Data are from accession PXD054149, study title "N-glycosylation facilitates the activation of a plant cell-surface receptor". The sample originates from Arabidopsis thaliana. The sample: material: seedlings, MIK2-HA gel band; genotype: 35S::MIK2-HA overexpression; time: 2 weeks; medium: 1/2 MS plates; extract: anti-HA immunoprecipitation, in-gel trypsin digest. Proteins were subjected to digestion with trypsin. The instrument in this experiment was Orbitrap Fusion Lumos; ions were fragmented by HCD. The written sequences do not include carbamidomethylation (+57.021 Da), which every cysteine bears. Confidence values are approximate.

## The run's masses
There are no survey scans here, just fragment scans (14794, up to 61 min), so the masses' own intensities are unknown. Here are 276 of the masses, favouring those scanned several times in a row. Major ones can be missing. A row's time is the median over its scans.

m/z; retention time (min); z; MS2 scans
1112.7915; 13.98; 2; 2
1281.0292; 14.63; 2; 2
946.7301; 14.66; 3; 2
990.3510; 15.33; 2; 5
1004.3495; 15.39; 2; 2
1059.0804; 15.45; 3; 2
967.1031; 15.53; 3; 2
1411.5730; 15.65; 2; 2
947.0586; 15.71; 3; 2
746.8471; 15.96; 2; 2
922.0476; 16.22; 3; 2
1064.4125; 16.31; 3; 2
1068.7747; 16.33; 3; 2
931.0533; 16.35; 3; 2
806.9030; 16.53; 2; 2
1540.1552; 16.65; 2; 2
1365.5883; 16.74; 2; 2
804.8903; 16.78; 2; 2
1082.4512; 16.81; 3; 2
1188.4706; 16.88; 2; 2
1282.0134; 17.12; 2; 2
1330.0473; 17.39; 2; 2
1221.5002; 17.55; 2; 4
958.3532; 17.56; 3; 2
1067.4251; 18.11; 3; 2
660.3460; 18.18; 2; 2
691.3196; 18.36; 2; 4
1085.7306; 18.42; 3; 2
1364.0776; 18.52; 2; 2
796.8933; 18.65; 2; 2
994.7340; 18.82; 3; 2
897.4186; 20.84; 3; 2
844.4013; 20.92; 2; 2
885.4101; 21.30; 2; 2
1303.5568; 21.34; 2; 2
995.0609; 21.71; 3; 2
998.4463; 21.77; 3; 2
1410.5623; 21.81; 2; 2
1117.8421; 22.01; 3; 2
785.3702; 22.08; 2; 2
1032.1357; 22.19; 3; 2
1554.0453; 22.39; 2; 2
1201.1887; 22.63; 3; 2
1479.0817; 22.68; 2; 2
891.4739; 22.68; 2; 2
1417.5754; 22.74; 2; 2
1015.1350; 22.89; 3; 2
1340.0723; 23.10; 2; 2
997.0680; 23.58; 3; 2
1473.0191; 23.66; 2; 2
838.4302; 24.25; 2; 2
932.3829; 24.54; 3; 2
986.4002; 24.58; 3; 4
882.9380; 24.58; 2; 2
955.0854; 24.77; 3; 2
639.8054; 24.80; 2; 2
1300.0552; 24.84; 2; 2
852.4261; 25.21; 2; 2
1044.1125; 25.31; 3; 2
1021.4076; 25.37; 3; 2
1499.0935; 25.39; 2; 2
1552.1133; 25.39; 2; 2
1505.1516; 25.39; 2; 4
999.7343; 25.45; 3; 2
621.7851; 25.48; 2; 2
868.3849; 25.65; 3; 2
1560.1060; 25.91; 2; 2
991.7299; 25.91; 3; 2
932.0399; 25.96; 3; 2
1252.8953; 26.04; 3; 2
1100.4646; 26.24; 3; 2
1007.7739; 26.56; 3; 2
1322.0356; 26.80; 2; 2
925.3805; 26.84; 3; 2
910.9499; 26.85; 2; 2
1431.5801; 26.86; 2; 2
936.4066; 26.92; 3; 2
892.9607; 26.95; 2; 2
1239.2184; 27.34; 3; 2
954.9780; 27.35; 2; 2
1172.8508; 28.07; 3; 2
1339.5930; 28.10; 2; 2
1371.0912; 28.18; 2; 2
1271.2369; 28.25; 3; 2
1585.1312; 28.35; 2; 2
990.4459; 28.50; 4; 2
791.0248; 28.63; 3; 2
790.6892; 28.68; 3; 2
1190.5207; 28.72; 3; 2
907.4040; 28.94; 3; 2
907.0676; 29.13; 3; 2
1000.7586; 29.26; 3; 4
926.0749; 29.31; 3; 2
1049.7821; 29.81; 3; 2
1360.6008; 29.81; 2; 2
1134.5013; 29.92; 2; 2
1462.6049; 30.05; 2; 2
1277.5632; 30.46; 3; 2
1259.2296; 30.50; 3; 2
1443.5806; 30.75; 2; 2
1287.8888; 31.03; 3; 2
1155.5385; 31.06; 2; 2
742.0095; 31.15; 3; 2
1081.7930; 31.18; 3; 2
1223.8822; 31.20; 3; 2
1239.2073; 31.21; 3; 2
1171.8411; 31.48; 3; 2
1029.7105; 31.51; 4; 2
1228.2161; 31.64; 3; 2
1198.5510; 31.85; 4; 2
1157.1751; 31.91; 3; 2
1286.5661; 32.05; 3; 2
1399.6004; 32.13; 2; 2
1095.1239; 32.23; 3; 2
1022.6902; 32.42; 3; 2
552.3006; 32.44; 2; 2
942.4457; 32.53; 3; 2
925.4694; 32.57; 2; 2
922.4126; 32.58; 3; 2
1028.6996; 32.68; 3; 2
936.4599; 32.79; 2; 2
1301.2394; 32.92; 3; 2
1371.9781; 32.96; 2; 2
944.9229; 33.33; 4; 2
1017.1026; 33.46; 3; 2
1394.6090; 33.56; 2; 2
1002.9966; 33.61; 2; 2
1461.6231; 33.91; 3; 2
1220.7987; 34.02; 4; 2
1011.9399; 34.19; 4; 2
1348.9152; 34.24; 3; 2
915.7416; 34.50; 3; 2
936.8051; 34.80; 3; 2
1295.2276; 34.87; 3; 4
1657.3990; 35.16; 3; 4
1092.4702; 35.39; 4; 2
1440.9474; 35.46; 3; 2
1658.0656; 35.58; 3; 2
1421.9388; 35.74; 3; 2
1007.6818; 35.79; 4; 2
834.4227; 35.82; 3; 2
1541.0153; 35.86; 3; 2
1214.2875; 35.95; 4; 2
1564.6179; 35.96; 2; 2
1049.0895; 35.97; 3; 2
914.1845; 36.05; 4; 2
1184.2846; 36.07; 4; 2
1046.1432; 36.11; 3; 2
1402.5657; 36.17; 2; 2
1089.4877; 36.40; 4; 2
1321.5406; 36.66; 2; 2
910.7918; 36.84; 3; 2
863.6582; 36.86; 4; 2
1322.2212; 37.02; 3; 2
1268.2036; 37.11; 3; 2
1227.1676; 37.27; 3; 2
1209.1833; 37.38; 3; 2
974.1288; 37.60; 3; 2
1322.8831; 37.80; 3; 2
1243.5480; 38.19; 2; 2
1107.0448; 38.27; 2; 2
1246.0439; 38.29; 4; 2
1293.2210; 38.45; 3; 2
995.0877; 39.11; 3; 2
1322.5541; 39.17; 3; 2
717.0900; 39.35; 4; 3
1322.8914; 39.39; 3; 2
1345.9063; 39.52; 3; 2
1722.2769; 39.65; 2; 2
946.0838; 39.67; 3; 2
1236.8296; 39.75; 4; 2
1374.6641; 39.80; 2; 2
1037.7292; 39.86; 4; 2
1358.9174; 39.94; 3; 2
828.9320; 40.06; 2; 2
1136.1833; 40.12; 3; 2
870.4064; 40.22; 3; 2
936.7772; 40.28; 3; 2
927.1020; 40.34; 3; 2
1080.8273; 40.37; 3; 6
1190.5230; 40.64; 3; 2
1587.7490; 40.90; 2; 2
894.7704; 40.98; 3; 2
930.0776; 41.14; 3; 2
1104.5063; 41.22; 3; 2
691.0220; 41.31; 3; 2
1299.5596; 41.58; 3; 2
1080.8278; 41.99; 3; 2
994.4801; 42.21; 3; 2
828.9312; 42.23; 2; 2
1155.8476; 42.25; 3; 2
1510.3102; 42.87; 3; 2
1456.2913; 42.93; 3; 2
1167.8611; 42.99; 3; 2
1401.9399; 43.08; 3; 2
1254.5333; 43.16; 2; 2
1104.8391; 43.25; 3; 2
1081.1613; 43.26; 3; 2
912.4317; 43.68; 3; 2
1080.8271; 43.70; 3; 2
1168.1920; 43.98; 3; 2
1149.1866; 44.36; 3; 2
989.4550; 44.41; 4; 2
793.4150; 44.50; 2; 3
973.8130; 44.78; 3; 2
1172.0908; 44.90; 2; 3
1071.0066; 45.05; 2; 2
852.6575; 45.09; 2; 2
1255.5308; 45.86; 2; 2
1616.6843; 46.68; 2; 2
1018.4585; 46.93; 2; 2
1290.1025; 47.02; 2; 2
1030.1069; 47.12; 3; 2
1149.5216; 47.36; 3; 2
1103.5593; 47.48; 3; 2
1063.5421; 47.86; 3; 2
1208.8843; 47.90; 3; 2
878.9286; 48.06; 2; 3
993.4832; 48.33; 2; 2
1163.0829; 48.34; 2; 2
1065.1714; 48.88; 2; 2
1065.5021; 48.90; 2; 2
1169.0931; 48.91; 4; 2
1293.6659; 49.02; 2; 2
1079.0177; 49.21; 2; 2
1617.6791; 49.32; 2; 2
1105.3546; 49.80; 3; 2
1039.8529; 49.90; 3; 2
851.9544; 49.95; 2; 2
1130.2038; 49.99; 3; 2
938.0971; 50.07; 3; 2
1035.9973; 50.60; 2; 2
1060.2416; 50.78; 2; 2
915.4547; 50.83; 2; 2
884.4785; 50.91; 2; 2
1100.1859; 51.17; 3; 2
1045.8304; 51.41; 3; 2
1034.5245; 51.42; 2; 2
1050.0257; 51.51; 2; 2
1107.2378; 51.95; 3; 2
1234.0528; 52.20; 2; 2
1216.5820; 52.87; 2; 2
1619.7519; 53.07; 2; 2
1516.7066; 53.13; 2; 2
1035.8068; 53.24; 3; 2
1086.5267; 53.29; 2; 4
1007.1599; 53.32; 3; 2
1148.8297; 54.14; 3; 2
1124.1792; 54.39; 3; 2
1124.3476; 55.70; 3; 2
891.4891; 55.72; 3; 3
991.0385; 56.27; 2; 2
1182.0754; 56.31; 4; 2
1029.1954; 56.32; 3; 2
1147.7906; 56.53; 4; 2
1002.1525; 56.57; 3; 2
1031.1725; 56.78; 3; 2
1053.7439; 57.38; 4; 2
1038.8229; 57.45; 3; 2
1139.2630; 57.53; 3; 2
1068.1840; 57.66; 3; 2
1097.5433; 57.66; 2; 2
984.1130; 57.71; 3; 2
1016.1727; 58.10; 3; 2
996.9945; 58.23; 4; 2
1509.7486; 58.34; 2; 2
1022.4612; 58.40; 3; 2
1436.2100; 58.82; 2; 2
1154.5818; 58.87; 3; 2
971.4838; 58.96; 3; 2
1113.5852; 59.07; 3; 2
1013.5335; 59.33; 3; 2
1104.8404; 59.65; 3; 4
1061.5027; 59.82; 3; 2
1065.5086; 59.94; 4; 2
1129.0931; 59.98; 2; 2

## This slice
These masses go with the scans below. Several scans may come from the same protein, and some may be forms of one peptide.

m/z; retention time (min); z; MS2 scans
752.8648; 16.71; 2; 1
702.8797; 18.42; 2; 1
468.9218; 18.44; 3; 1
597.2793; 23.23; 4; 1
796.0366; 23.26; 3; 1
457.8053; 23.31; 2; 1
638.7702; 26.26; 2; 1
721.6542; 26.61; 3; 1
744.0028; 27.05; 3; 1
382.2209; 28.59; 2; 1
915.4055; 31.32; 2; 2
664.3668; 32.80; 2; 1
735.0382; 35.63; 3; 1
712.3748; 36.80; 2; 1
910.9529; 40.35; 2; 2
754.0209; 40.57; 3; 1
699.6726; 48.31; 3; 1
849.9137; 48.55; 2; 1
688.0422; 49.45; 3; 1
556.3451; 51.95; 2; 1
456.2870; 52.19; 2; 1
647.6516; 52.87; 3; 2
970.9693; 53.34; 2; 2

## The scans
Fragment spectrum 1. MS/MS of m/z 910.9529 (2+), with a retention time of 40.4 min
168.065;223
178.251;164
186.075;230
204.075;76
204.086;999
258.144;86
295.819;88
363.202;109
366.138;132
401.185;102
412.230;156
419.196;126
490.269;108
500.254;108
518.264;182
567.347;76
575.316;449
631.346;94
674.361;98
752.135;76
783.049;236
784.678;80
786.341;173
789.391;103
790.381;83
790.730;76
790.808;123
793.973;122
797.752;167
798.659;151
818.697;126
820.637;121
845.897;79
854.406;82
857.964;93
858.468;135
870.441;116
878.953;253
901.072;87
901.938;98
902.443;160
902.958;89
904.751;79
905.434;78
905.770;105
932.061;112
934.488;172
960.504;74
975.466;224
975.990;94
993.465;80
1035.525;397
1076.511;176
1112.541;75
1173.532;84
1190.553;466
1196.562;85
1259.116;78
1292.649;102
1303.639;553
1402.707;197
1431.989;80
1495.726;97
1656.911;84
Likeliest peptide: LGTM(ox)VLNTWDVYHQK (0.99)
From: ABC transporter G family member 36 (ABCG36, Q9XIE2)
Peak identities:
- 412.230: y3
- 674.361: y5
- 789.391: y6
- 975.466: y7
- 1076.511: y8
- 1190.553: y9
- 1303.639: y10
- 1402.707: y11
- 854.406: y14²⁺
- 419.196: b4
- 518.264: b5
- 631.346: b6
- 258.144: y2-NH3
- 1173.532: y9-NH3
- 845.897: y14-NH3²⁺
- 401.185: b4-H2O
- 500.254: b5-H2O
- 567.347: b6-CH4SO
- 490.269: a5
- 878.953: p-CH4SO²⁺
- 901.938: p-H2O²⁺
- 902.443: p-NH3²⁺

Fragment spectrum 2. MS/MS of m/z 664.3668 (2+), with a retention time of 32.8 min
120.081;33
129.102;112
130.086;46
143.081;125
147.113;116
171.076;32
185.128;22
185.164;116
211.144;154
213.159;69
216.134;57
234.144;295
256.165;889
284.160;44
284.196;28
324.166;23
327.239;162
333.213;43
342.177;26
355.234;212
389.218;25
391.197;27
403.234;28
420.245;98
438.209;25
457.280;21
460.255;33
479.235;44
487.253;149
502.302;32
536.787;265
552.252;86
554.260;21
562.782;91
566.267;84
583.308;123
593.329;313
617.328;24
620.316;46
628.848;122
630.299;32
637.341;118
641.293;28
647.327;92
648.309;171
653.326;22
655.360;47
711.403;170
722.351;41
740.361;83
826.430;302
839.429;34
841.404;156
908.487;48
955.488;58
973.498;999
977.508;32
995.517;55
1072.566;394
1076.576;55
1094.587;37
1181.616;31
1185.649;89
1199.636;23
Likeliest peptide: AALVFDKYSVSK (0.99)
From: ABC transporter G family member 36 (ABCG36, Q9XIE2)
Peak identities:
- 147.113: y1
- 234.144: y2
- 333.213: y3
- 420.245: y4
- 583.308: y5
- 711.403: y6
- 826.430: y7
- 973.498: y8
- 487.253: y8²⁺
- 1072.566: y9
- 536.787: y9²⁺
- 1185.649: y10
- 593.329: y10²⁺
- 628.848: y11²⁺
- 143.081: b2
- 256.165: b3
- 355.234: b4
- 502.302: b5
- 617.328: b6
- 908.487: b8
- 995.517: b9
- 1094.587: b10
- 1181.616: b11
- 129.102: y1-H2O
- 130.086: y1-NH3
- 216.134: y2-H2O
- 955.488: y8-H2O
- 977.508: b9-H2O
- 1076.576: b10-H2O
- 327.239: a4
- 655.360: p-H2O²⁺
- 185.128: int(AL)
- 185.164: int(LV-CO)
- 213.159: int(LV)
- 284.196: int(ALV)
- 391.197: int(FDK)
- 554.260: int(FDKY)
- 120.081: F immonium

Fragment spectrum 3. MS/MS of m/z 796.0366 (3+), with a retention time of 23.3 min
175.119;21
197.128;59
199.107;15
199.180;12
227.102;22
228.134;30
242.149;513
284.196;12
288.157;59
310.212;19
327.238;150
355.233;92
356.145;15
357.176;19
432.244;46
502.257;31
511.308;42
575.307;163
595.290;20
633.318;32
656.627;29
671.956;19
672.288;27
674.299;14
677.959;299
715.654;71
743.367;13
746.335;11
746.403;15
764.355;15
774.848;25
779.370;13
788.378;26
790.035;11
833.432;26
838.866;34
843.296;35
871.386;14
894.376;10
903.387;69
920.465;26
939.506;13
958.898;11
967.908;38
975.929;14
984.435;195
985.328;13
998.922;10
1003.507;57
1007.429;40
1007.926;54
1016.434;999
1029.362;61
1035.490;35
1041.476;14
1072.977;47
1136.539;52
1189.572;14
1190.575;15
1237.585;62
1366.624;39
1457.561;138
Likeliest peptide: AGLLPEEENEDADQGKDPM(ox)RR (0.90)
From: ABC transporter G family member 36 (ABCG36, Q9XIE2)
Peak identities:
- 175.119: y1
- 575.307: y4
- 288.157: y4²⁺
- 1003.507: y8
- 502.257: y8²⁺
- 1189.572: y10
- 595.290: y10²⁺
- 838.866: y14²⁺
- 903.387: y15²⁺
- 967.908: y16²⁺
- 1016.434: y17²⁺
- 1072.977: y18²⁺
- 715.654: y18³⁺
- 242.149: b3
- 355.233: b4
- 511.308: y4-CH4SO
- 939.506: y8-CH4SO
- 871.386: y15-CH4SO²⁺
- 894.376: y15-H2O²⁺
- 958.898: y16-H2O²⁺
- 984.435: y17-CH4SO²⁺
- 1007.429: y17-H2O²⁺
- 1007.926: y17-NH3²⁺
- 327.238: a4
- 790.035: p-H2O³⁺
- 199.107: int(PE-CO)
- 227.102: int(PE)
- 284.196: int(GLL)
- 356.145: int(PEE)
- 1190.575: y10 13C

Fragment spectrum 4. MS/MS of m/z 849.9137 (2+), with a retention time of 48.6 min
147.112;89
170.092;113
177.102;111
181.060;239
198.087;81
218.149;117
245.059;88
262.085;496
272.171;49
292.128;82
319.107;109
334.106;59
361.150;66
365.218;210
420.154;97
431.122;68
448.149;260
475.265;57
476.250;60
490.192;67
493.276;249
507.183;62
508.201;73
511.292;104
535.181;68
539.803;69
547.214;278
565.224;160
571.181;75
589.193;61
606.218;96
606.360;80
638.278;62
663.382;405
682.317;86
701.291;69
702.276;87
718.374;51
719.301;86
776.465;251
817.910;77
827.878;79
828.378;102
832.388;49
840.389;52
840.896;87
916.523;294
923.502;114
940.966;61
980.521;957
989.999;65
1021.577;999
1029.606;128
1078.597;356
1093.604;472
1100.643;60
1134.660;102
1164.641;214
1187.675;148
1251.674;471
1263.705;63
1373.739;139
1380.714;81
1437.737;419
Likeliest peptide: NM(ox)GESALGM(ox)IGIQFAK (0.99)
From: ABC transporter G family member 36 (ABCG36, Q9XIE2)
Peak identities:
- 147.112: y1
- 218.149: y2
- 365.218: y3
- 493.276: y4
- 606.360: y5
- 663.382: y6
- 776.465: y7
- 923.502: y8
- 980.521: y9
- 1093.604: y10
- 1164.641: y11
- 1251.674: y12
- 1380.714: y13
- 1437.737: y14
- 262.085: b2
- 319.107: b3
- 448.149: b4
- 535.181: b5
- 606.218: b6
- 719.301: b7
- 475.265: y4-H2O
- 476.250: y4-NH3
- 916.523: y9-CH4SO
- 1029.606: y10-CH4SO
- 1100.643: y11-CH4SO
- 1187.675: y12-CH4SO
- 1373.739: y14-CH4SO
- 198.087: b2-CH4SO
- 245.059: b2-NH3
- 431.122: b4-NH3
- 589.193: b6-NH3
- 701.291: b7-H2O
- 702.276: b7-NH3
- 420.154: a4
- 507.183: a5
- 817.910: p-CH4SO²⁺
- 334.106: int(M(ox)GE)

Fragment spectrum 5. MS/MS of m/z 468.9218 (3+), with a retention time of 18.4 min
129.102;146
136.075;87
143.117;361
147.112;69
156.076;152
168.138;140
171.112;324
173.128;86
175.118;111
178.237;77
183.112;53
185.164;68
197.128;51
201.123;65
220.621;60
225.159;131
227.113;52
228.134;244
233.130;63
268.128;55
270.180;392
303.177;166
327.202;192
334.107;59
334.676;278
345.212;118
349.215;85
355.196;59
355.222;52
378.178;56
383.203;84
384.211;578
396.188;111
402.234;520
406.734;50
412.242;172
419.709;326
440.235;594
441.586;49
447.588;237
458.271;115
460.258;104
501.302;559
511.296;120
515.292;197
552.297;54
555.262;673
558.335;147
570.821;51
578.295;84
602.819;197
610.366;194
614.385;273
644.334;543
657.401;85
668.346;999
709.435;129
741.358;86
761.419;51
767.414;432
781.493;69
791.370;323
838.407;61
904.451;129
Likeliest peptide: RVTTGEM(ox)IVGPTK (0.99)
From: ABC transporter G family member 36 (ABCG36, Q9XIE2) (or a close relative)
Peak identities:
- 147.112: y1
- 345.212: y3
- 402.234: y4
- 501.302: y5
- 614.385: y6
- 761.419: y7
- 458.271: b4
- 515.292: b5
- 644.334: b6
- 791.370: b7
- 396.188: b7²⁺
- 904.451: b8
- 129.102: y1-H2O
- 327.202: y3-H2O
- 447.588: p-CH4SO³⁺
- 270.180: int(IVG)
- 334.107: int(GEM(ox))
- 355.196: int(VGPT)

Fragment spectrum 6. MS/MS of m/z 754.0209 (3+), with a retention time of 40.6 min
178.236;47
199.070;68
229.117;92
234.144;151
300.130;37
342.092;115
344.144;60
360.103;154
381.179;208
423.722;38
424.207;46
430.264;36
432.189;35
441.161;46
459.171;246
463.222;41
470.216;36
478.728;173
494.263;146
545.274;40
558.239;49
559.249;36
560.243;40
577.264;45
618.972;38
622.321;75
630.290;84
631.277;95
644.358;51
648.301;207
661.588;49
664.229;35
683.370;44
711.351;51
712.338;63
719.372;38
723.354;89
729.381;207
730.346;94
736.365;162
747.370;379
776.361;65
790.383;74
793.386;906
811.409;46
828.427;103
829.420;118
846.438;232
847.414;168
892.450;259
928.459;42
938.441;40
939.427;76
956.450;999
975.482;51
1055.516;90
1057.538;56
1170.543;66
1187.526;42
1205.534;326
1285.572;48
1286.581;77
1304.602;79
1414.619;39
Likeliest peptide: TTLM(ox)NAVVEDDVYGNQLM(ox)SK (0.99)
From: ABC transporter G family member 36 (ABCG36, Q9XIE2)
Peak identities:
- 234.144: y2
- 381.179: y3
- 494.263: y4
- 622.321: y5
- 736.365: y6
- 793.386: y7
- 956.450: y8
- 478.728: y8²⁺
- 1055.516: y9
- 1170.543: y10
- 1285.572: y11
- 1414.619: y12
- 463.222: b4
- 577.264: b5
- 648.301: b6
- 747.370: b7
- 846.438: b8
- 975.482: b9
- 1205.534: b11
- 1304.602: b12
- 430.264: y4-CH4SO
- 776.361: y7-NH3
- 892.450: y8-CH4SO
- 938.441: y8-H2O
- 939.427: y8-NH3
- 470.216: y8-NH3²⁺
- 559.249: b5-H2O
- 560.243: b5-NH3
- 630.290: b6-H2O
- 631.277: b6-NH3
- 683.370: b7-CH4SO
- 730.346: b7-NH3
- 828.427: b8-H2O
- 1187.526: b11-H2O
- 1286.581: b12-H2O
- 719.372: a7
- 229.117: int(VE)
- 300.130: int(GNQ)
- 342.092: int(EDD-H2O)
- 344.144: int(VED)
- 360.103: int(EDD)
- 432.189: int(M(ox)NAV)
- 459.171: int(VEDD)

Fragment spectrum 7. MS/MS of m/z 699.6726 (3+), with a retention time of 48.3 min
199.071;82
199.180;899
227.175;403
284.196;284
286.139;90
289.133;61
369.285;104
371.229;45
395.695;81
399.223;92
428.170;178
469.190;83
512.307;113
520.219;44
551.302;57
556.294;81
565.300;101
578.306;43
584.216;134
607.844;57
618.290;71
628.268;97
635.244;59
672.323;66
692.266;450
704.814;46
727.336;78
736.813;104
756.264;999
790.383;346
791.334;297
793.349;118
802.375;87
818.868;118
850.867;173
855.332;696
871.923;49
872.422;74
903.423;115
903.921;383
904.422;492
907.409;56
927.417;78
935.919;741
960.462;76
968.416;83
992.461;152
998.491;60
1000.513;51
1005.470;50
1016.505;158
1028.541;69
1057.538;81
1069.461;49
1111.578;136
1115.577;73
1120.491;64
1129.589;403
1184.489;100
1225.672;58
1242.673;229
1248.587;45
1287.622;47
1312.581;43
Likeliest peptide: ILGLDICKDTIVGDDM(ox)M(ox)R (0.99)
From: ABC transporter G family member 36 (ABCG36, Q9XIE2) (or a close relative)
Peak identities:
- 469.190: y3
- 584.216: y4
- 756.264: y6
- 855.332: y7
- 428.170: y7²⁺
- 968.416: y8
- 1069.461: y9
- 1184.489: y10
- 1312.581: y11
- 736.813: y12²⁺
- 793.349: y13²⁺
- 850.867: y14²⁺
- 907.409: y15²⁺
- 935.919: y16²⁺
- 992.461: y17²⁺
- 227.175: b2
- 284.196: b3
- 512.307: b5
- 1028.541: b9
- 1129.589: b10
- 565.300: b10²⁺
- 1242.673: b11
- 520.219: y4-CH4SO
- 635.244: y5-CH4SO
- 692.266: y6-CH4SO
- 791.334: y7-CH4SO
- 904.422: y8-CH4SO
- 1005.470: y9-CH4SO
- 1120.491: y10-CH4SO
- 1248.587: y11-CH4SO
- 704.814: y12-CH4SO²⁺
- 818.868: y14-CH4SO²⁺
- 903.921: y16-CH4SO²⁺
- 960.462: y17-CH4SO²⁺
- 1111.578: b10-H2O
- 556.294: b10-H2O²⁺
- 199.180: a2
- 286.139: int(GLD)
- 289.133: int(CK)
- 371.229: int(TIVG)
- 399.223: int(LGLD)

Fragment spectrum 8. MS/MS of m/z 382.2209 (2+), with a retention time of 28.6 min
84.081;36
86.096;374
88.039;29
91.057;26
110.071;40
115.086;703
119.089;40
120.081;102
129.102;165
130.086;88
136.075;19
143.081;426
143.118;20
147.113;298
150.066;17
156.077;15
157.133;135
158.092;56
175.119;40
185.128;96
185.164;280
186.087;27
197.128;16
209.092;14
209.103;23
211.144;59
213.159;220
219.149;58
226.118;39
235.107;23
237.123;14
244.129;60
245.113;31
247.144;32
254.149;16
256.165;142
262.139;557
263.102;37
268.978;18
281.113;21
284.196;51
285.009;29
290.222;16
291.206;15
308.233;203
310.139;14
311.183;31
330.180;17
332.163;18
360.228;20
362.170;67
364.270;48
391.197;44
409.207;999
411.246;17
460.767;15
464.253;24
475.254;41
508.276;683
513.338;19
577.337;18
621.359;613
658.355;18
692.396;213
Relative to scan 2, this peptide measures about 564.29 Da lighter. The peaks in common include scan 2's b2, b3 and y1. Shifted by that mass, divided by the ion's charge: that scan's y7 to 262.139 (y2 here), y8 to 409.207 (y3 here), y9 to 508.276 (y4 here), y10 to 621.359 (y5 here), y10²⁺ to 311.183 (y5²⁺ here).
Likeliest peptide: AALVFDK (0.99)
From: ABC transporter G family member 36 (ABCG36, Q9XIE2)
Peak identities:
- 147.113: y1
- 262.139: y2
- 409.207: y3
- 508.276: y4
- 621.359: y5
- 311.183: y5²⁺
- 692.396: y6
- 143.081: b2
- 256.165: b3
- 129.102: y1-H2O
- 130.086: y1-NH3
- 244.129: y2-H2O
- 245.113: y2-NH3
- 391.197: y3-H2O
- 115.086: a2
- 157.133: int(AL-CO)
- 185.128: int(AL)
- 185.164: int(LV-CO)
- 213.159: int(LV)
- 219.149: int(VF-CO)
- 235.107: int(FD-CO)
- 247.144: int(VF)
- 263.102: int(FD)
- 284.196: int(ALV)
- 360.228: int(LVF)
- 362.170: int(VFD)
- 475.254: int(LVFD)
- 84.081: K-NH3 immonium
- 86.096: L/I immonium
- 88.039: D immonium
- 120.081: F immonium

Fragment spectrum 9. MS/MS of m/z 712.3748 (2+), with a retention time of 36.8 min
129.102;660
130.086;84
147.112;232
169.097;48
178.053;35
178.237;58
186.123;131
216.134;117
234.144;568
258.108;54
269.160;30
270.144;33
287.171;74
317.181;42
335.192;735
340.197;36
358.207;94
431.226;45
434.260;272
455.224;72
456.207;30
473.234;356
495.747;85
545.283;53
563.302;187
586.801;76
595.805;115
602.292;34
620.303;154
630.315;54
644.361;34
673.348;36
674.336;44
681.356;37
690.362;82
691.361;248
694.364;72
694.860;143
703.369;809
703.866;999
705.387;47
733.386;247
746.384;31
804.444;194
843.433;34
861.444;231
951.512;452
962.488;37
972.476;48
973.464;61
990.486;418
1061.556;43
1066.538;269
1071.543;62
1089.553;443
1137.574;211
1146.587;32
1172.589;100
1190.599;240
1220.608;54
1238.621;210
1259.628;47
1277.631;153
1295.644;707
Likeliest peptide: KGTADFLQEVTSK (0.99)
From: ABC transporter G family member 36 (ABCG36, Q9XIE2) (or a close relative)
Peak identities:
- 147.112: y1
- 234.144: y2
- 335.192: y3
- 434.260: y4
- 563.302: y5
- 691.361: y6
- 804.444: y7
- 951.512: y8
- 1066.538: y9
- 1137.574: y10
- 1238.621: y11
- 1295.644: y12
- 186.123: b2
- 287.171: b3
- 358.207: b4
- 473.234: b5
- 620.303: b6
- 733.386: b7
- 861.444: b8
- 431.226: b8²⁺
- 990.486: b9
- 495.747: b9²⁺
- 1089.553: b10
- 545.283: b10²⁺
- 1190.599: b11
- 595.805: b11²⁺
- 1277.631: b12
- 129.102: y1-H2O
- 130.086: y1-NH3
- 216.134: y2-H2O
- 317.181: y3-H2O
- 673.348: y6-H2O
- 674.336: y6-NH3
- 1220.608: y11-H2O
- 169.097: b2-NH3
- 269.160: b3-H2O
- 270.144: b3-NH3
- 340.197: b4-H2O
- 455.224: b5-H2O
- 456.207: b5-NH3
- 602.292: b6-H2O
- 843.433: b8-H2O
- 972.476: b9-H2O
- 973.464: b9-NH3
- 1071.543: b10-H2O
- 1172.589: b11-H2O
- 586.801: b11-H2O²⁺
- 1259.628: b12-H2O
- 630.315: b12-H2O²⁺
- 705.387: a7
- 962.488: a9
- 1061.556: a10
- 703.369: p-H2O²⁺
- 703.866: p-NH3²⁺
- 258.108: int(QE)

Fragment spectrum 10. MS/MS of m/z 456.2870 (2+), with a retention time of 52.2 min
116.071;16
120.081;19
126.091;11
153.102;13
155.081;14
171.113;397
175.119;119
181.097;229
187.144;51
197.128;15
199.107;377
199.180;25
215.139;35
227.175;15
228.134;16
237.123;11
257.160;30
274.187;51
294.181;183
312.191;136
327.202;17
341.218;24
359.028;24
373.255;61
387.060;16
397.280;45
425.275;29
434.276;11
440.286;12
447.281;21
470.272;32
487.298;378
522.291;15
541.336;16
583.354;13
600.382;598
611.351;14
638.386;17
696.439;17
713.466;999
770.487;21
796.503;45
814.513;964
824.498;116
Likeliest peptide: PTLLNVVR (0.99)
From: ABC transporter G family member 36 (ABCG36, Q9XIE2)
Peak identities:
- 175.119: y1
- 274.187: y2
- 373.255: y3
- 487.298: y4
- 600.382: y5
- 713.466: y6
- 814.513: y7
- 199.107: b2
- 312.191: b3
- 425.275: b4
- 638.386: b6
- 257.160: y2-NH3
- 470.272: y4-NH3
- 583.354: y5-NH3
- 696.439: y6-NH3
- 796.503: y7-H2O
- 181.097: b2-H2O
- 294.181: b3-H2O
- 522.291: b5-NH3
- 171.113: a2
- 397.280: a4
- 447.281: p-H2O²⁺
- 187.144: int(TL-CO)
- 197.128: int(TL-H2O)
- 199.180: int(LL-CO)
- 215.139: int(TL)
- 227.175: int(LL)
- 228.134: int(LN)
- 327.202: int(LNV)
- 341.218: int(LLN)
- 440.286: int(LLNV)

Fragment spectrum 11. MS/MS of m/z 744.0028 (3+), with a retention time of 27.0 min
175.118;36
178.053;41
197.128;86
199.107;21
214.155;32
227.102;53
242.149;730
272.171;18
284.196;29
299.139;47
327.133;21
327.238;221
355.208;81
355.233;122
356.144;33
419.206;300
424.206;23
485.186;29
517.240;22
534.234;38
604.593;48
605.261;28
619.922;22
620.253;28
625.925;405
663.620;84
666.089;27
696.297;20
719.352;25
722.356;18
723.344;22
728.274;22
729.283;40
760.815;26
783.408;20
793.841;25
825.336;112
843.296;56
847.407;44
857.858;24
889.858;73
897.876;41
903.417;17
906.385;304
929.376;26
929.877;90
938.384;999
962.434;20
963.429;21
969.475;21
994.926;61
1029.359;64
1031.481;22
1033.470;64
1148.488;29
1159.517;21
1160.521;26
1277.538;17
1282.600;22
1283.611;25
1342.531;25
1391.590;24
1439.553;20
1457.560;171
Against scan 3, the neutral mass is about 156.10 Da lighter. Recurring here: that scan's b3, b4 and y1. Moved by the same mass, divided by the ion's charge: scan 3's y4 to 419.206 (y3 here), y8 to 847.407 (y7 here), y8²⁺ to 424.206 (y7²⁺ here), y10 to 1033.470 (y9 here), y10²⁺ to 517.240 (y9²⁺ here).
Likeliest peptide: AGLLPEEENEDADQGKDPM(ox)R (0.99)
From: ABC transporter G family member 36 (ABCG36, Q9XIE2)
Peak identities:
- 175.118: y1
- 419.206: y3
- 534.234: y4
- 719.352: y6
- 847.407: y7
- 424.206: y7²⁺
- 962.434: y8
- 1033.470: y9
- 517.240: y9²⁺
- 1148.488: y10
- 1277.538: y11
- 1391.590: y12
- 696.297: y12²⁺
- 760.815: y13²⁺
- 825.336: y14²⁺
- 889.858: y15²⁺
- 938.384: y16²⁺
- 994.926: y17²⁺
- 663.620: y17³⁺
- 242.149: b3
- 355.233: b4
- 355.208: y3-CH4SO
- 783.408: y7-CH4SO
- 969.475: y9-CH4SO
- 857.858: y15-CH4SO²⁺
- 906.385: y16-CH4SO²⁺
- 929.376: y16-H2O²⁺
- 929.877: y16-NH3²⁺
- 214.155: a3
- 327.238: a4
- 199.107: int(PE-CO)
- 227.102: int(PE)
- 284.196: int(GLL)
- 356.144: int(PEE)
- 485.186: int(PEEE)
- 728.274: int(PEEENE)
- 963.429: y8 13C

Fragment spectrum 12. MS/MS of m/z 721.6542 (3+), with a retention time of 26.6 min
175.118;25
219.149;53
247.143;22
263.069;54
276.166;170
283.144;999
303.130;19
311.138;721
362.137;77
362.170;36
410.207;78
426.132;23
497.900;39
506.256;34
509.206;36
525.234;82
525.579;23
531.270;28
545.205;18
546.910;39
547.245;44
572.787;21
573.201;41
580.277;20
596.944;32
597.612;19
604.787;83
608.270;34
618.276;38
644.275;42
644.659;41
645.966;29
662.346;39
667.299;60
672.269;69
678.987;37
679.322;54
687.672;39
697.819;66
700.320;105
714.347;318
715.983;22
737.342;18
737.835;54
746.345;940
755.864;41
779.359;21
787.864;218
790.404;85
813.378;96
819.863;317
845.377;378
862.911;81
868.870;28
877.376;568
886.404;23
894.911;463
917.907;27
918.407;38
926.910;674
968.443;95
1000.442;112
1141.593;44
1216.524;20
Likeliest peptide: YFVDM(ox)PGEM(ox)RDQGVTETR (0.99)
From: ABC transporter G family member 36 (ABCG36, Q9XIE2)
Peak identities:
- 175.118: y1
- 276.166: y2
- 506.256: y4
- 662.346: y6
- 790.404: y7
- 531.270: y9²⁺
- 604.787: y10²⁺
- 697.819: y12²⁺
- 746.345: y13²⁺
- 819.863: y14²⁺
- 877.376: y15²⁺
- 926.910: y16²⁺
- 618.276: y16³⁺
- 1000.442: y17²⁺
- 667.299: y17³⁺
- 311.138: b2
- 410.207: b3
- 525.234: b4
- 672.269: b5
- 572.787: y10-CH4SO²⁺
- 714.347: y13-CH4SO²⁺
- 737.342: y13-H2O²⁺
- 737.835: y13-NH3²⁺
- 787.864: y14-CH4SO²⁺
- 845.377: y15-CH4SO²⁺
- 868.870: y15-NH3²⁺
- 894.911: y16-CH4SO²⁺
- 917.907: y16-H2O²⁺
- 968.443: y17-CH4SO²⁺
- 608.270: b5-CH4SO
- 283.144: a2
- 644.275: a5
- 700.320: p-CH4SO³⁺
- 715.983: p-NH3³⁺
- 219.149: int(FV-CO)
- 247.143: int(FV)
- 263.069: int(DM(ox))
- 362.137: int(VDM(ox))
- 362.170: int(FVD)
- 509.206: int(FVDM(ox))
- 918.407: y16-H2O²⁺ 13C

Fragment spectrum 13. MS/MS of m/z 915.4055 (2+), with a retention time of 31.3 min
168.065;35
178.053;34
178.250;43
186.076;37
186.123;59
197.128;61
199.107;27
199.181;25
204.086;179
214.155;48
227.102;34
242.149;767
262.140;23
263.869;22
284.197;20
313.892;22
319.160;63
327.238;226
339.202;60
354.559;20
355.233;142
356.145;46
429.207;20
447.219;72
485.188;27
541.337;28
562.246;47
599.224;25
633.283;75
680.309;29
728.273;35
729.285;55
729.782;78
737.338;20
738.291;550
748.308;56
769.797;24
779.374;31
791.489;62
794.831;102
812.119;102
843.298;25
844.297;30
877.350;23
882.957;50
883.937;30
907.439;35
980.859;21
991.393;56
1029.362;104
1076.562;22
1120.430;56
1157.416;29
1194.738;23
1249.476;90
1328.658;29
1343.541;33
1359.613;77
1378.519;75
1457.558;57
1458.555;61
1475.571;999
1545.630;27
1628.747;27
Against scan 11, the neutral mass is about 400.19 Da lighter. Recurring here: scan 11's b3 and b4. Shifted by that mass: that scan's y6 to 319.160 (y3 here), y7 to 447.219 (y4 here), y8 to 562.246 (y5 here), y9 to 633.283 (y6 here), y10 to 748.308 (y7 here).
Likeliest peptide: AGLLPEEENEDADQGKD (0.99)
From: ABC transporter G family member 36 (ABCG36, Q9XIE2)
Peak identities:
- 262.140: y2
- 319.160: y3
- 447.219: y4
- 562.246: y5
- 633.283: y6
- 748.308: y7
- 877.350: y8
- 991.393: y9
- 1120.430: y10
- 1249.476: y11
- 1378.519: y12
- 1475.571: y13
- 738.291: y13²⁺
- 794.831: y14²⁺
- 242.149: b3
- 355.233: b4
- 429.207: y4-H2O
- 1457.558: y13-H2O
- 1458.555: y13-NH3
- 729.285: y13-H2O²⁺
- 729.782: y13-NH3²⁺
- 214.155: a3
- 327.238: a4
- 186.123: int(GK)
- 199.107: int(PE-CO)
- 227.102: int(PE)
- 284.197: int(GLL)
- 356.145: int(PEE)
- 485.188: int(PEEE)
- 728.273: int(PEEENE)

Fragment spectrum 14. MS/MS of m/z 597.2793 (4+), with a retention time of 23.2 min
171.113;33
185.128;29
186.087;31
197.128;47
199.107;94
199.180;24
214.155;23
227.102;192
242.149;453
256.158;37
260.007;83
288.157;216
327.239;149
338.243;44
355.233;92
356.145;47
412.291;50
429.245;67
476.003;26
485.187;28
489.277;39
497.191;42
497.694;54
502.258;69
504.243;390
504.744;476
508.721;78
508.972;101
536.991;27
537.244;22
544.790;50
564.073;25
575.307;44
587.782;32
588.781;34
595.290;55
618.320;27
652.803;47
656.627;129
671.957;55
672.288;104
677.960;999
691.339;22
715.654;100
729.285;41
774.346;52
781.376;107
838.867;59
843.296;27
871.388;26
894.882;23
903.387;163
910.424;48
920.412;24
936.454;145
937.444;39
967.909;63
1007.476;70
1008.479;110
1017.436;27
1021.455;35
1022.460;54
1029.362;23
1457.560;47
The same neutral mass as scan 3, in a different charge state and at about the same time. Recurring here: that scan's y4, y4²⁺, y8²⁺, y10²⁺, y14²⁺, y15²⁺, y16²⁺ and y18³⁺.
Likeliest peptide: AGLLPEEENEDADQGKDPM(ox)RR (0.99)
From: ABC transporter G family member 36 (ABCG36, Q9XIE2)
Peak identities:
- 575.307: y4
- 288.157: y4²⁺
- 502.258: y8²⁺
- 595.290: y10²⁺
- 652.803: y11²⁺
- 774.346: y13²⁺
- 838.867: y14²⁺
- 903.387: y15²⁺
- 967.909: y16²⁺
- 677.960: y17³⁺
- 715.654: y18³⁺
- 536.991: y18⁴⁺
- 242.149: b3
- 355.233: b4
- 256.158: y4-CH4SO²⁺
- 871.388: y15-CH4SO²⁺
- 894.882: y15-NH3²⁺
- 214.155: a3
- 327.239: a4
- 186.087: int(QG)
- 199.107: int(PE-CO)
- 227.102: int(PE)
- 356.145: int(PEE)
- 485.187: int(PEEE)
- 537.244: y18⁴⁺ 13C
Probably mixed in: VATDNFDPANK/2 at m/z 596.29, with b2 171.113, y4 429.245, y6 691.339, y8 920.412, y9 1021.455

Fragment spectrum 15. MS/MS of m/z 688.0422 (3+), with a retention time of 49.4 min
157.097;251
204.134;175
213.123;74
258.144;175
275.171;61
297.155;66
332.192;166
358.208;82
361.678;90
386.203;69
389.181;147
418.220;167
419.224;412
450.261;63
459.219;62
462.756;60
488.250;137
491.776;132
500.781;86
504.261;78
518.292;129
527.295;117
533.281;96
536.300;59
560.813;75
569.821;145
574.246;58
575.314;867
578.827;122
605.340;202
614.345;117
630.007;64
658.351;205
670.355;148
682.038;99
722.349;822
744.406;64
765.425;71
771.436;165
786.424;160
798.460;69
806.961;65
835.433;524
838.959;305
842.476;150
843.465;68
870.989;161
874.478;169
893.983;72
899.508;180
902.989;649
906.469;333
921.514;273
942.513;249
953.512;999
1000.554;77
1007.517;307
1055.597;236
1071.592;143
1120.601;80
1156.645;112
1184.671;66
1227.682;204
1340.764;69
Likeliest peptide: GVTGAFRPGVLTALM(ox)GVSGAGK (0.99)
From: ABC transporter G family member 36 (ABCG36, Q9XIE2)
Peak identities:
- 204.134: y2
- 275.171: y3
- 332.192: y4
- 419.224: y5
- 518.292: y6
- 575.314: y7
- 722.349: y8
- 361.678: y8²⁺
- 835.433: y9
- 418.220: y9²⁺
- 906.469: y10
- 1007.517: y11
- 504.261: y11²⁺
- 1120.601: y12
- 765.425: y16²⁺
- 838.959: y17²⁺
- 874.478: y18²⁺
- 902.989: y19²⁺
- 953.512: y20²⁺
- 157.097: b2
- 258.144: b3
- 386.203: b5
- 786.424: b8
- 942.513: b10
- 1055.597: b11
- 1156.645: b12
- 578.827: b12²⁺
- 1227.682: b13
- 614.345: b13²⁺
- 1340.764: b14
- 744.406: b15²⁺
- 658.351: y8-CH4SO
- 771.436: y9-CH4SO
- 842.476: y10-CH4SO
- 806.961: y17-CH4SO²⁺
- 870.989: y19-CH4SO²⁺
- 893.983: y19-H2O²⁺
- 921.514: y20-CH4SO²⁺
- 297.155: b4-H2O
- 462.756: b10-H2O²⁺
- 569.821: b12-H2O²⁺
- 605.340: b13-H2O²⁺
- 358.208: a5
- 682.038: p-H2O³⁺
- 389.181: int(ALM(ox)G)

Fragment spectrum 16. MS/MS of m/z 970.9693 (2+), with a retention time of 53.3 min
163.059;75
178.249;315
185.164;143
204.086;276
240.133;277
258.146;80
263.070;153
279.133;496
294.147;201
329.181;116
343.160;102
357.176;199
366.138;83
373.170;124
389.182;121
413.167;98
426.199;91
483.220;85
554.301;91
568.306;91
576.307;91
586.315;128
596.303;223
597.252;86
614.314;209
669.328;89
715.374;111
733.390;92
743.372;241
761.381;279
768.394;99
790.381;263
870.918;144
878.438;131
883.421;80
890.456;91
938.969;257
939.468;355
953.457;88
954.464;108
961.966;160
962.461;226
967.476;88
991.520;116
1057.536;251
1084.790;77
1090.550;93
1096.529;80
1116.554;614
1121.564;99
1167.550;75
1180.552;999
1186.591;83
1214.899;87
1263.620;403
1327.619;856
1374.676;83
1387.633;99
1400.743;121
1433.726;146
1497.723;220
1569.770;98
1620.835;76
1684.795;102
Likeliest peptide: EKDAGIFPEADVDLFM(ox)K (0.99)
From: ABC transporter G family member 36 (ABCG36, Q9XIE2) (or a close relative)
Peak identities:
- 294.147: y2
- 554.301: y4
- 669.328: y5
- 768.394: y6
- 883.421: y7
- 954.464: y8
- 1180.552: y10
- 1327.619: y11
- 1497.723: y13
- 258.146: b2
- 373.170: b3
- 614.314: b6
- 761.381: b7
- 1387.633: b13
- 890.456: y8-CH4SO
- 1116.554: y10-CH4SO
- 1263.620: y11-CH4SO
- 1433.726: y13-CH4SO
- 240.133: b2-H2O
- 426.199: b4-H2O
- 483.220: b5-H2O
- 596.303: b6-H2O
- 743.372: b7-H2O
- 586.315: a6
- 733.390: a7
- 938.969: p-CH4SO²⁺
- 961.966: p-H2O²⁺
- 962.461: p-NH3²⁺
- 357.176: int(DAGI)
- 413.167: int(PEAD)
- 939.468: p-CH4SO²⁺ 13C

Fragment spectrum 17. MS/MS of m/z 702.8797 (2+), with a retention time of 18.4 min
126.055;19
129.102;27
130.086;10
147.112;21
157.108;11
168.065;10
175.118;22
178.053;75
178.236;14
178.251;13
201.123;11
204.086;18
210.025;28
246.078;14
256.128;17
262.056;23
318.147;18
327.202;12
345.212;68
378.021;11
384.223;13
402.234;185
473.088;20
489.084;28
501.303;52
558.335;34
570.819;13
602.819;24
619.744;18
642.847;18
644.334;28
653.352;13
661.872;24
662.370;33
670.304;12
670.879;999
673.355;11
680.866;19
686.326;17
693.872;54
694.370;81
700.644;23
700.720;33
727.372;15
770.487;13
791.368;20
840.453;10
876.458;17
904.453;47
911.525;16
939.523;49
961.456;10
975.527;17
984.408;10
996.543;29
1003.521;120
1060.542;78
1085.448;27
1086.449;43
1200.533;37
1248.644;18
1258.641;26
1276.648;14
The same neutral mass as scan 5, in a different charge state and at about the same time. The peaks in common include that scan's b6, b7, b8, y1, y3, y4 and y5.
Likeliest peptide: RVTTGEM(ox)IVGPTK (0.99)
From: ABC transporter G family member 36 (ABCG36, Q9XIE2) (or a close relative)
Peak identities:
- 147.112: y1
- 345.212: y3
- 402.234: y4
- 501.303: y5
- 1248.644: y12
- 644.334: b6
- 791.368: b7
- 904.453: b8
- 1003.521: b9
- 1060.542: b10
- 1258.641: b12
- 129.102: y1-H2O
- 130.086: y1-NH3
- 327.202: y3-H2O
- 384.223: y4-H2O
- 727.372: b7-CH4SO
- 840.453: b8-CH4SO
- 939.523: b9-CH4SO
- 996.543: b10-CH4SO
- 876.458: a8
- 975.527: a9
- 670.879: p-CH4SO²⁺
- 693.872: p-H2O²⁺
- 694.370: p-NH3²⁺
- 256.128: int(GPT)

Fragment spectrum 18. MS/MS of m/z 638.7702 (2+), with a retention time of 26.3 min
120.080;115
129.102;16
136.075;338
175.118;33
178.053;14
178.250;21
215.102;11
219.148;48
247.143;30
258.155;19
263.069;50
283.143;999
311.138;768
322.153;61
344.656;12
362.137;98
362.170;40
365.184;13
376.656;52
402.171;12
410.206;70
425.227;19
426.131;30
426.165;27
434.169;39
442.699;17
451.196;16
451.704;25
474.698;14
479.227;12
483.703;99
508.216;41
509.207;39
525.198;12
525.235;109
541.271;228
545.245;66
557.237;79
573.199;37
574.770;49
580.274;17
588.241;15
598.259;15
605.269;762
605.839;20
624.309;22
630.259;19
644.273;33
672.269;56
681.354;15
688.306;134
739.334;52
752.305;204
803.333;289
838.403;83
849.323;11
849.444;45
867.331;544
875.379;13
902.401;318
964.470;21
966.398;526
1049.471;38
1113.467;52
Compared with scan 12, the neutral mass is about 886.41 Da lighter. The peaks in common include scan 12's b2, b3, b4, b5 and y1. Moved by the same mass, divided by the ion's charge: that scan's y14²⁺ to 376.656 (y6²⁺ here), y15²⁺ to 434.169 (y7²⁺ here), y16²⁺ to 483.703 (y8²⁺ here), y17²⁺ to 557.237 (y9²⁺ here).
Likeliest peptide: YFVDM(ox)PGEM(ox)R (0.99)
From: ABC transporter G family member 36 (ABCG36, Q9XIE2)
Peak identities:
- 175.118: y1
- 322.153: y2
- 451.196: y3
- 508.216: y4
- 605.269: y5
- 752.305: y6
- 376.656: y6²⁺
- 867.331: y7
- 434.169: y7²⁺
- 966.398: y8
- 483.703: y8²⁺
- 1113.467: y9
- 557.237: y9²⁺
- 311.138: b2
- 410.206: b3
- 525.235: b4
- 672.269: b5
- 258.155: y2-CH4SO
- 541.271: y5-CH4SO
- 588.241: y5-NH3
- 688.306: y6-CH4SO
- 344.656: y6-CH4SO²⁺
- 803.333: y7-CH4SO
- 849.323: y7-H2O
- 402.171: y7-CH4SO²⁺
- 902.401: y8-CH4SO
- 451.704: y8-CH4SO²⁺
- 474.698: y8-H2O²⁺
- 1049.471: y9-CH4SO
- 283.143: a2
- 644.273: a5
- 630.259: p-NH3²⁺
- 215.102: int(VD)
- 219.148: int(FV-CO)
- 247.143: int(FV)
- 263.069: int(DM(ox))
- 362.137: int(VDM(ox))
- 362.170: int(FVD)
- 509.207: int(FVDM(ox))
- 120.080: F immonium
- 136.075: Y immonium

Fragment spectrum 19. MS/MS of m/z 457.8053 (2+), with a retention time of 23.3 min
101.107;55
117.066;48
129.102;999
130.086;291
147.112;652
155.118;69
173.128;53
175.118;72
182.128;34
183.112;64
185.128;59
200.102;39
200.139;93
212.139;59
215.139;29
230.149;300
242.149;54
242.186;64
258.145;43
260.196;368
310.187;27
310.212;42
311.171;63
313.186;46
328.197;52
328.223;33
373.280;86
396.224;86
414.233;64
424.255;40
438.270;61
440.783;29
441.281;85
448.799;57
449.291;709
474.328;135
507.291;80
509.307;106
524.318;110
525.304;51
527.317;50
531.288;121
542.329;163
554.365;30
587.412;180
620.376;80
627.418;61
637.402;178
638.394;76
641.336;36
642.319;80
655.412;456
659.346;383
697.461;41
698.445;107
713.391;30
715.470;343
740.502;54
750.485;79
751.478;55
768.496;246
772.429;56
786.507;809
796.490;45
Likeliest peptide: KAQLTILK (0.99)
From: ABC transporter G family member 36 (ABCG36, Q9XIE2) (or a close relative)
Peak identities:
- 147.112: y1
- 260.196: y2
- 373.280: y3
- 474.328: y4
- 587.412: y5
- 715.470: y6
- 786.507: y7
- 200.139: b2
- 328.197: b3
- 441.281: b4
- 542.329: b5
- 655.412: b6
- 768.496: b7
- 129.102: y1-H2O
- 130.086: y1-NH3
- 242.186: y2-H2O
- 697.461: y6-H2O
- 698.445: y6-NH3
- 182.128: b2-H2O
- 183.112: b2-NH3
- 310.187: b3-H2O
- 311.171: b3-NH3
- 424.255: b4-NH3
- 212.139: b4-H2O²⁺
- 524.318: b5-H2O
- 525.304: b5-NH3
- 637.402: b6-H2O
- 750.485: b7-H2O
- 101.107: a1
- 627.418: a6
- 740.502: a7
- 448.799: p-H2O²⁺
- 449.291: p-NH3²⁺
- 200.102: int(AQ)
- 215.139: int(LT)
- 242.149: int(QL)
- 310.212: int(LTI-H2O)
- 313.186: int(AQL)
- 328.223: int(LTI)
- 414.233: int(AQLT)

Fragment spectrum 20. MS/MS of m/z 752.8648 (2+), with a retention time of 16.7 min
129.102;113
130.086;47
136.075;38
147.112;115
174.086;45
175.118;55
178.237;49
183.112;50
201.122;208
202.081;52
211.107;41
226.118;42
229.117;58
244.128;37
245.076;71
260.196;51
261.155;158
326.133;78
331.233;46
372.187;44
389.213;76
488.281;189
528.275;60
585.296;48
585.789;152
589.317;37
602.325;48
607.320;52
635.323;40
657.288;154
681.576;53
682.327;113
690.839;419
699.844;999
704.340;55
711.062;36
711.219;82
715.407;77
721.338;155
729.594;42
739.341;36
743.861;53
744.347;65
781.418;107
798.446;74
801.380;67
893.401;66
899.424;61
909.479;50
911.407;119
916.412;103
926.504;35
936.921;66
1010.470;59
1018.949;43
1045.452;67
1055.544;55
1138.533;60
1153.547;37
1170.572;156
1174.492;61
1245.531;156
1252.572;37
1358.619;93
Likeliest peptide: RTQSVNDDEEALK (0.99)
From: ABC transporter G family member 36 (ABCG36, Q9XIE2)
Peak identities:
- 147.112: y1
- 260.196: y2
- 331.233: y3
- 589.317: y5
- 704.340: y6
- 801.380: b7
- 916.412: b8
- 1045.452: b9
- 1174.492: b10
- 1245.531: b11
- 1358.619: b12
- 129.102: y1-H2O
- 130.086: y1-NH3
- 743.861: p-H2O²⁺
- 744.347: p-NH3²⁺

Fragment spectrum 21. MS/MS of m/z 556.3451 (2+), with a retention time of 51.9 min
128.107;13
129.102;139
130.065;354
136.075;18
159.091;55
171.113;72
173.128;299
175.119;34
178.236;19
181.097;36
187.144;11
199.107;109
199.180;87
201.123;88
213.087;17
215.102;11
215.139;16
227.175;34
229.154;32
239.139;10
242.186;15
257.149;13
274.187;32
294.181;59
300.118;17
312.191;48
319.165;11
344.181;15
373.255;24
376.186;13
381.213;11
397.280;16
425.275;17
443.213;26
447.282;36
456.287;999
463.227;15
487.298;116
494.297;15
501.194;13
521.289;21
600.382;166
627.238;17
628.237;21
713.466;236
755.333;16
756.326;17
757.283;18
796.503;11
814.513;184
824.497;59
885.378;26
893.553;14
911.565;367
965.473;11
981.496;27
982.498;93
Compared with scan 10, this peptide measures about 200.12 Da heavier. Shared peaks include scan 10's y1, y2, y3, y4, y5, y6 and y7.
Likeliest peptide: SLPTLLNVVR (0.99)
From: ABC transporter G family member 36 (ABCG36, Q9XIE2)
Peak identities:
- 175.119: y1
- 274.187: y2
- 373.255: y3
- 487.298: y4
- 600.382: y5
- 713.466: y6
- 814.513: y7
- 911.565: y8
- 456.287: y8²⁺
- 201.123: b2
- 796.503: y7-H2O
- 893.553: y8-H2O
- 447.282: y8-H2O²⁺
- 381.213: b4-H2O
- 494.297: b5-H2O
- 173.128: a2
- 171.113: int(PT-CO)
- 181.097: int(PT-H2O)
- 187.144: int(TL-CO)
- 199.107: int(PT)
- 199.180: int(LL-CO)
- 215.139: int(TL)
- 227.175: int(LL)
- 294.181: int(LPT-H2O)
- 312.191: int(LPT)
- 425.275: int(LPTL)

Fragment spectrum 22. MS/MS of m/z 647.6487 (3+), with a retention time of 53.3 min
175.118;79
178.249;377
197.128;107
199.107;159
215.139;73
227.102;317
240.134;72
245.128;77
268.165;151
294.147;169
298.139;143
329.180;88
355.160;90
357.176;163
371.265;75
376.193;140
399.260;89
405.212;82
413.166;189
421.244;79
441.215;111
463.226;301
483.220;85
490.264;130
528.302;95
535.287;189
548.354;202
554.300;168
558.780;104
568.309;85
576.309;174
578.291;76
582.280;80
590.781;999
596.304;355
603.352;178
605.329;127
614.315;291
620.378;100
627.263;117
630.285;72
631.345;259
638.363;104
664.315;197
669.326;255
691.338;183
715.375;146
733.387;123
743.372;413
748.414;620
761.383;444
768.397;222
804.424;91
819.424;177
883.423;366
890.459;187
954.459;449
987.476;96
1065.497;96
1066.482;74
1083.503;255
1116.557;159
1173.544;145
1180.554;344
Same neutral mass as scan 16, in a different charge state and at about the same time. Recurring here: that scan's b7, y2, y4, y5, y6, y7, y8 and y10.
Likeliest peptide: EKDAGIFPEADVDLFM(ox)K (0.99)
From: ABC transporter G family member 36 (ABCG36, Q9XIE2) (or a close relative)
Peak identities:
- 294.147: y2
- 441.215: y3
- 554.300: y4
- 669.326: y5
- 768.397: y6
- 883.423: y7
- 954.459: y8
- 1083.503: y9
- 1180.554: y10
- 590.781: y10²⁺
- 664.315: y11²⁺
- 614.315: b6
- 761.383: b7
- 987.476: b9
- 1173.544: b11
- 605.329: y5-CH4SO
- 819.424: y7-CH4SO
- 890.459: y8-CH4SO
- 1065.497: y9-H2O
- 1066.482: y9-NH3
- 1116.557: y10-CH4SO
- 558.780: y10-CH4SO²⁺
- 240.134: b2-H2O
- 355.160: b3-H2O
- 483.220: b5-H2O
- 596.304: b6-H2O
- 743.372: b7-H2O
- 733.387: a7
- 199.107: int(PE-CO)
- 227.102: int(PE)
- 245.128: int(FP)
- 298.139: int(PEA)
- 357.176: int(DAGI)
- 413.166: int(PEAD)
- 627.263: int(PEADVD)

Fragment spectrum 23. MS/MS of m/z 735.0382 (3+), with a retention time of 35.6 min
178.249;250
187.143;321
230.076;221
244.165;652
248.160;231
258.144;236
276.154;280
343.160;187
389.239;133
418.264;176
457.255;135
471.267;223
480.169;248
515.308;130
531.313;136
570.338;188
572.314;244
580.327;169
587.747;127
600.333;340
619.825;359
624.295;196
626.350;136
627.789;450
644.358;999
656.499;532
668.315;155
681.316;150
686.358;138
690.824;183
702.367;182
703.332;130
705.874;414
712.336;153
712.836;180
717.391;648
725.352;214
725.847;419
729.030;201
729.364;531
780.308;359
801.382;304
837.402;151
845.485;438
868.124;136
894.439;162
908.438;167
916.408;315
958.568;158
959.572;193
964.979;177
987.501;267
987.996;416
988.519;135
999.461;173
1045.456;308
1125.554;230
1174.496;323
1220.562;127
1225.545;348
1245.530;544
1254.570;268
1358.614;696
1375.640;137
Compared with scan 20, the neutral mass is about 698.38 Da heavier. The peaks in common include that scan's b7, b8, b9, b10, b11 and b12. Shifted by that mass: that scan's y1 to 845.485 (y7 here), y2 to 958.568 (y8 here).
Likeliest peptide: RTQSVNDDEEALKWAAIEK (0.99)
From: ABC transporter G family member 36 (ABCG36, Q9XIE2)
Peak identities:
- 276.154: y2
- 389.239: y3
- 531.313: y5
- 717.391: y6
- 845.485: y7
- 958.568: y8
- 515.308: y9²⁺
- 572.314: b5
- 686.358: b6
- 801.382: b7
- 916.408: b8
- 1045.456: b9
- 1174.496: b10
- 587.747: b10²⁺
- 1245.530: b11
- 1358.614: b12
- 258.144: y2-H2O
- 729.030: p-H2O³⁺
- 729.364: p-NH3³⁺
- 230.076: int(ND)
- 457.255: int(KWAA)

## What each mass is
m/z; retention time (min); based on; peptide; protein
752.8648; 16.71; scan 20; RTQSVNDDEEALK; ABCG36
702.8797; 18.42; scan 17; RVTTGEM(ox)IVGPTK; ABCG36 (or a close relative)
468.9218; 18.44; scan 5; RVTTGEM(ox)IVGPTK; ABCG36 (or a close relative)
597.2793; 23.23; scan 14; AGLLPEEENEDADQGKDPM(ox)RR; ABCG36
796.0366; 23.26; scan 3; AGLLPEEENEDADQGKDPM(ox)RR; ABCG36
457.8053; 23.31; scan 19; KAQLTILK; ABCG36 (or a close relative)
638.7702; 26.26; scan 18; YFVDM(ox)PGEM(ox)R; ABCG36
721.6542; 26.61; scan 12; YFVDM(ox)PGEM(ox)RDQGVTETR; ABCG36
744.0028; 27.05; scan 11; AGLLPEEENEDADQGKDPM(ox)R; ABCG36
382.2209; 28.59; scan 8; AALVFDK; ABCG36
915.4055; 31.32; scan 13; AGLLPEEENEDADQGKD; ABCG36
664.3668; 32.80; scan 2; AALVFDKYSVSK; ABCG36
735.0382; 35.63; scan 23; RTQSVNDDEEALKWAAIEK; ABCG36
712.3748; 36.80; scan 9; KGTADFLQEVTSK; ABCG36 (or a close relative)
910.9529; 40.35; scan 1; LGTM(ox)VLNTWDVYHQK; ABCG36
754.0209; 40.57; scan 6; TTLM(ox)NAVVEDDVYGNQLM(ox)SK; ABCG36
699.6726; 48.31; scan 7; ILGLDICKDTIVGDDM(ox)M(ox)R; ABCG36 (or a close relative)
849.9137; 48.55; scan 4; NM(ox)GESALGM(ox)IGIQFAK; ABCG36
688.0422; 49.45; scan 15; GVTGAFRPGVLTALM(ox)GVSGAGK; ABCG36
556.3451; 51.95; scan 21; SLPTLLNVVR; ABCG36
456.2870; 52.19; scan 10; PTLLNVVR; ABCG36
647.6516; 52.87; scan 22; EKDAGIFPEADVDLFM(ox)K; ABCG36 (or a close relative)
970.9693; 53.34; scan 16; EKDAGIFPEADVDLFM(ox)K; ABCG36 (or a close relative)

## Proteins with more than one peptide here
- Scans 1, 2, 3, 4, 5, 6, 7, 8, 9, 10, 11, 12, 13, 14, 15, 16, 17, 18, 19, 20, 21, 22 and 23: 20 peptides of ABC transporter G family member 36 (ABCG36, Q9XIE2). These scans cover residues 42-60, 69-88, 155-188, 289-305, 324-341, 350-362, 446-458, 509-520, 753-767, 802-822, 874-891 and 897-918 of its 1469 residues. 5 of the peptides could also come from a close relative.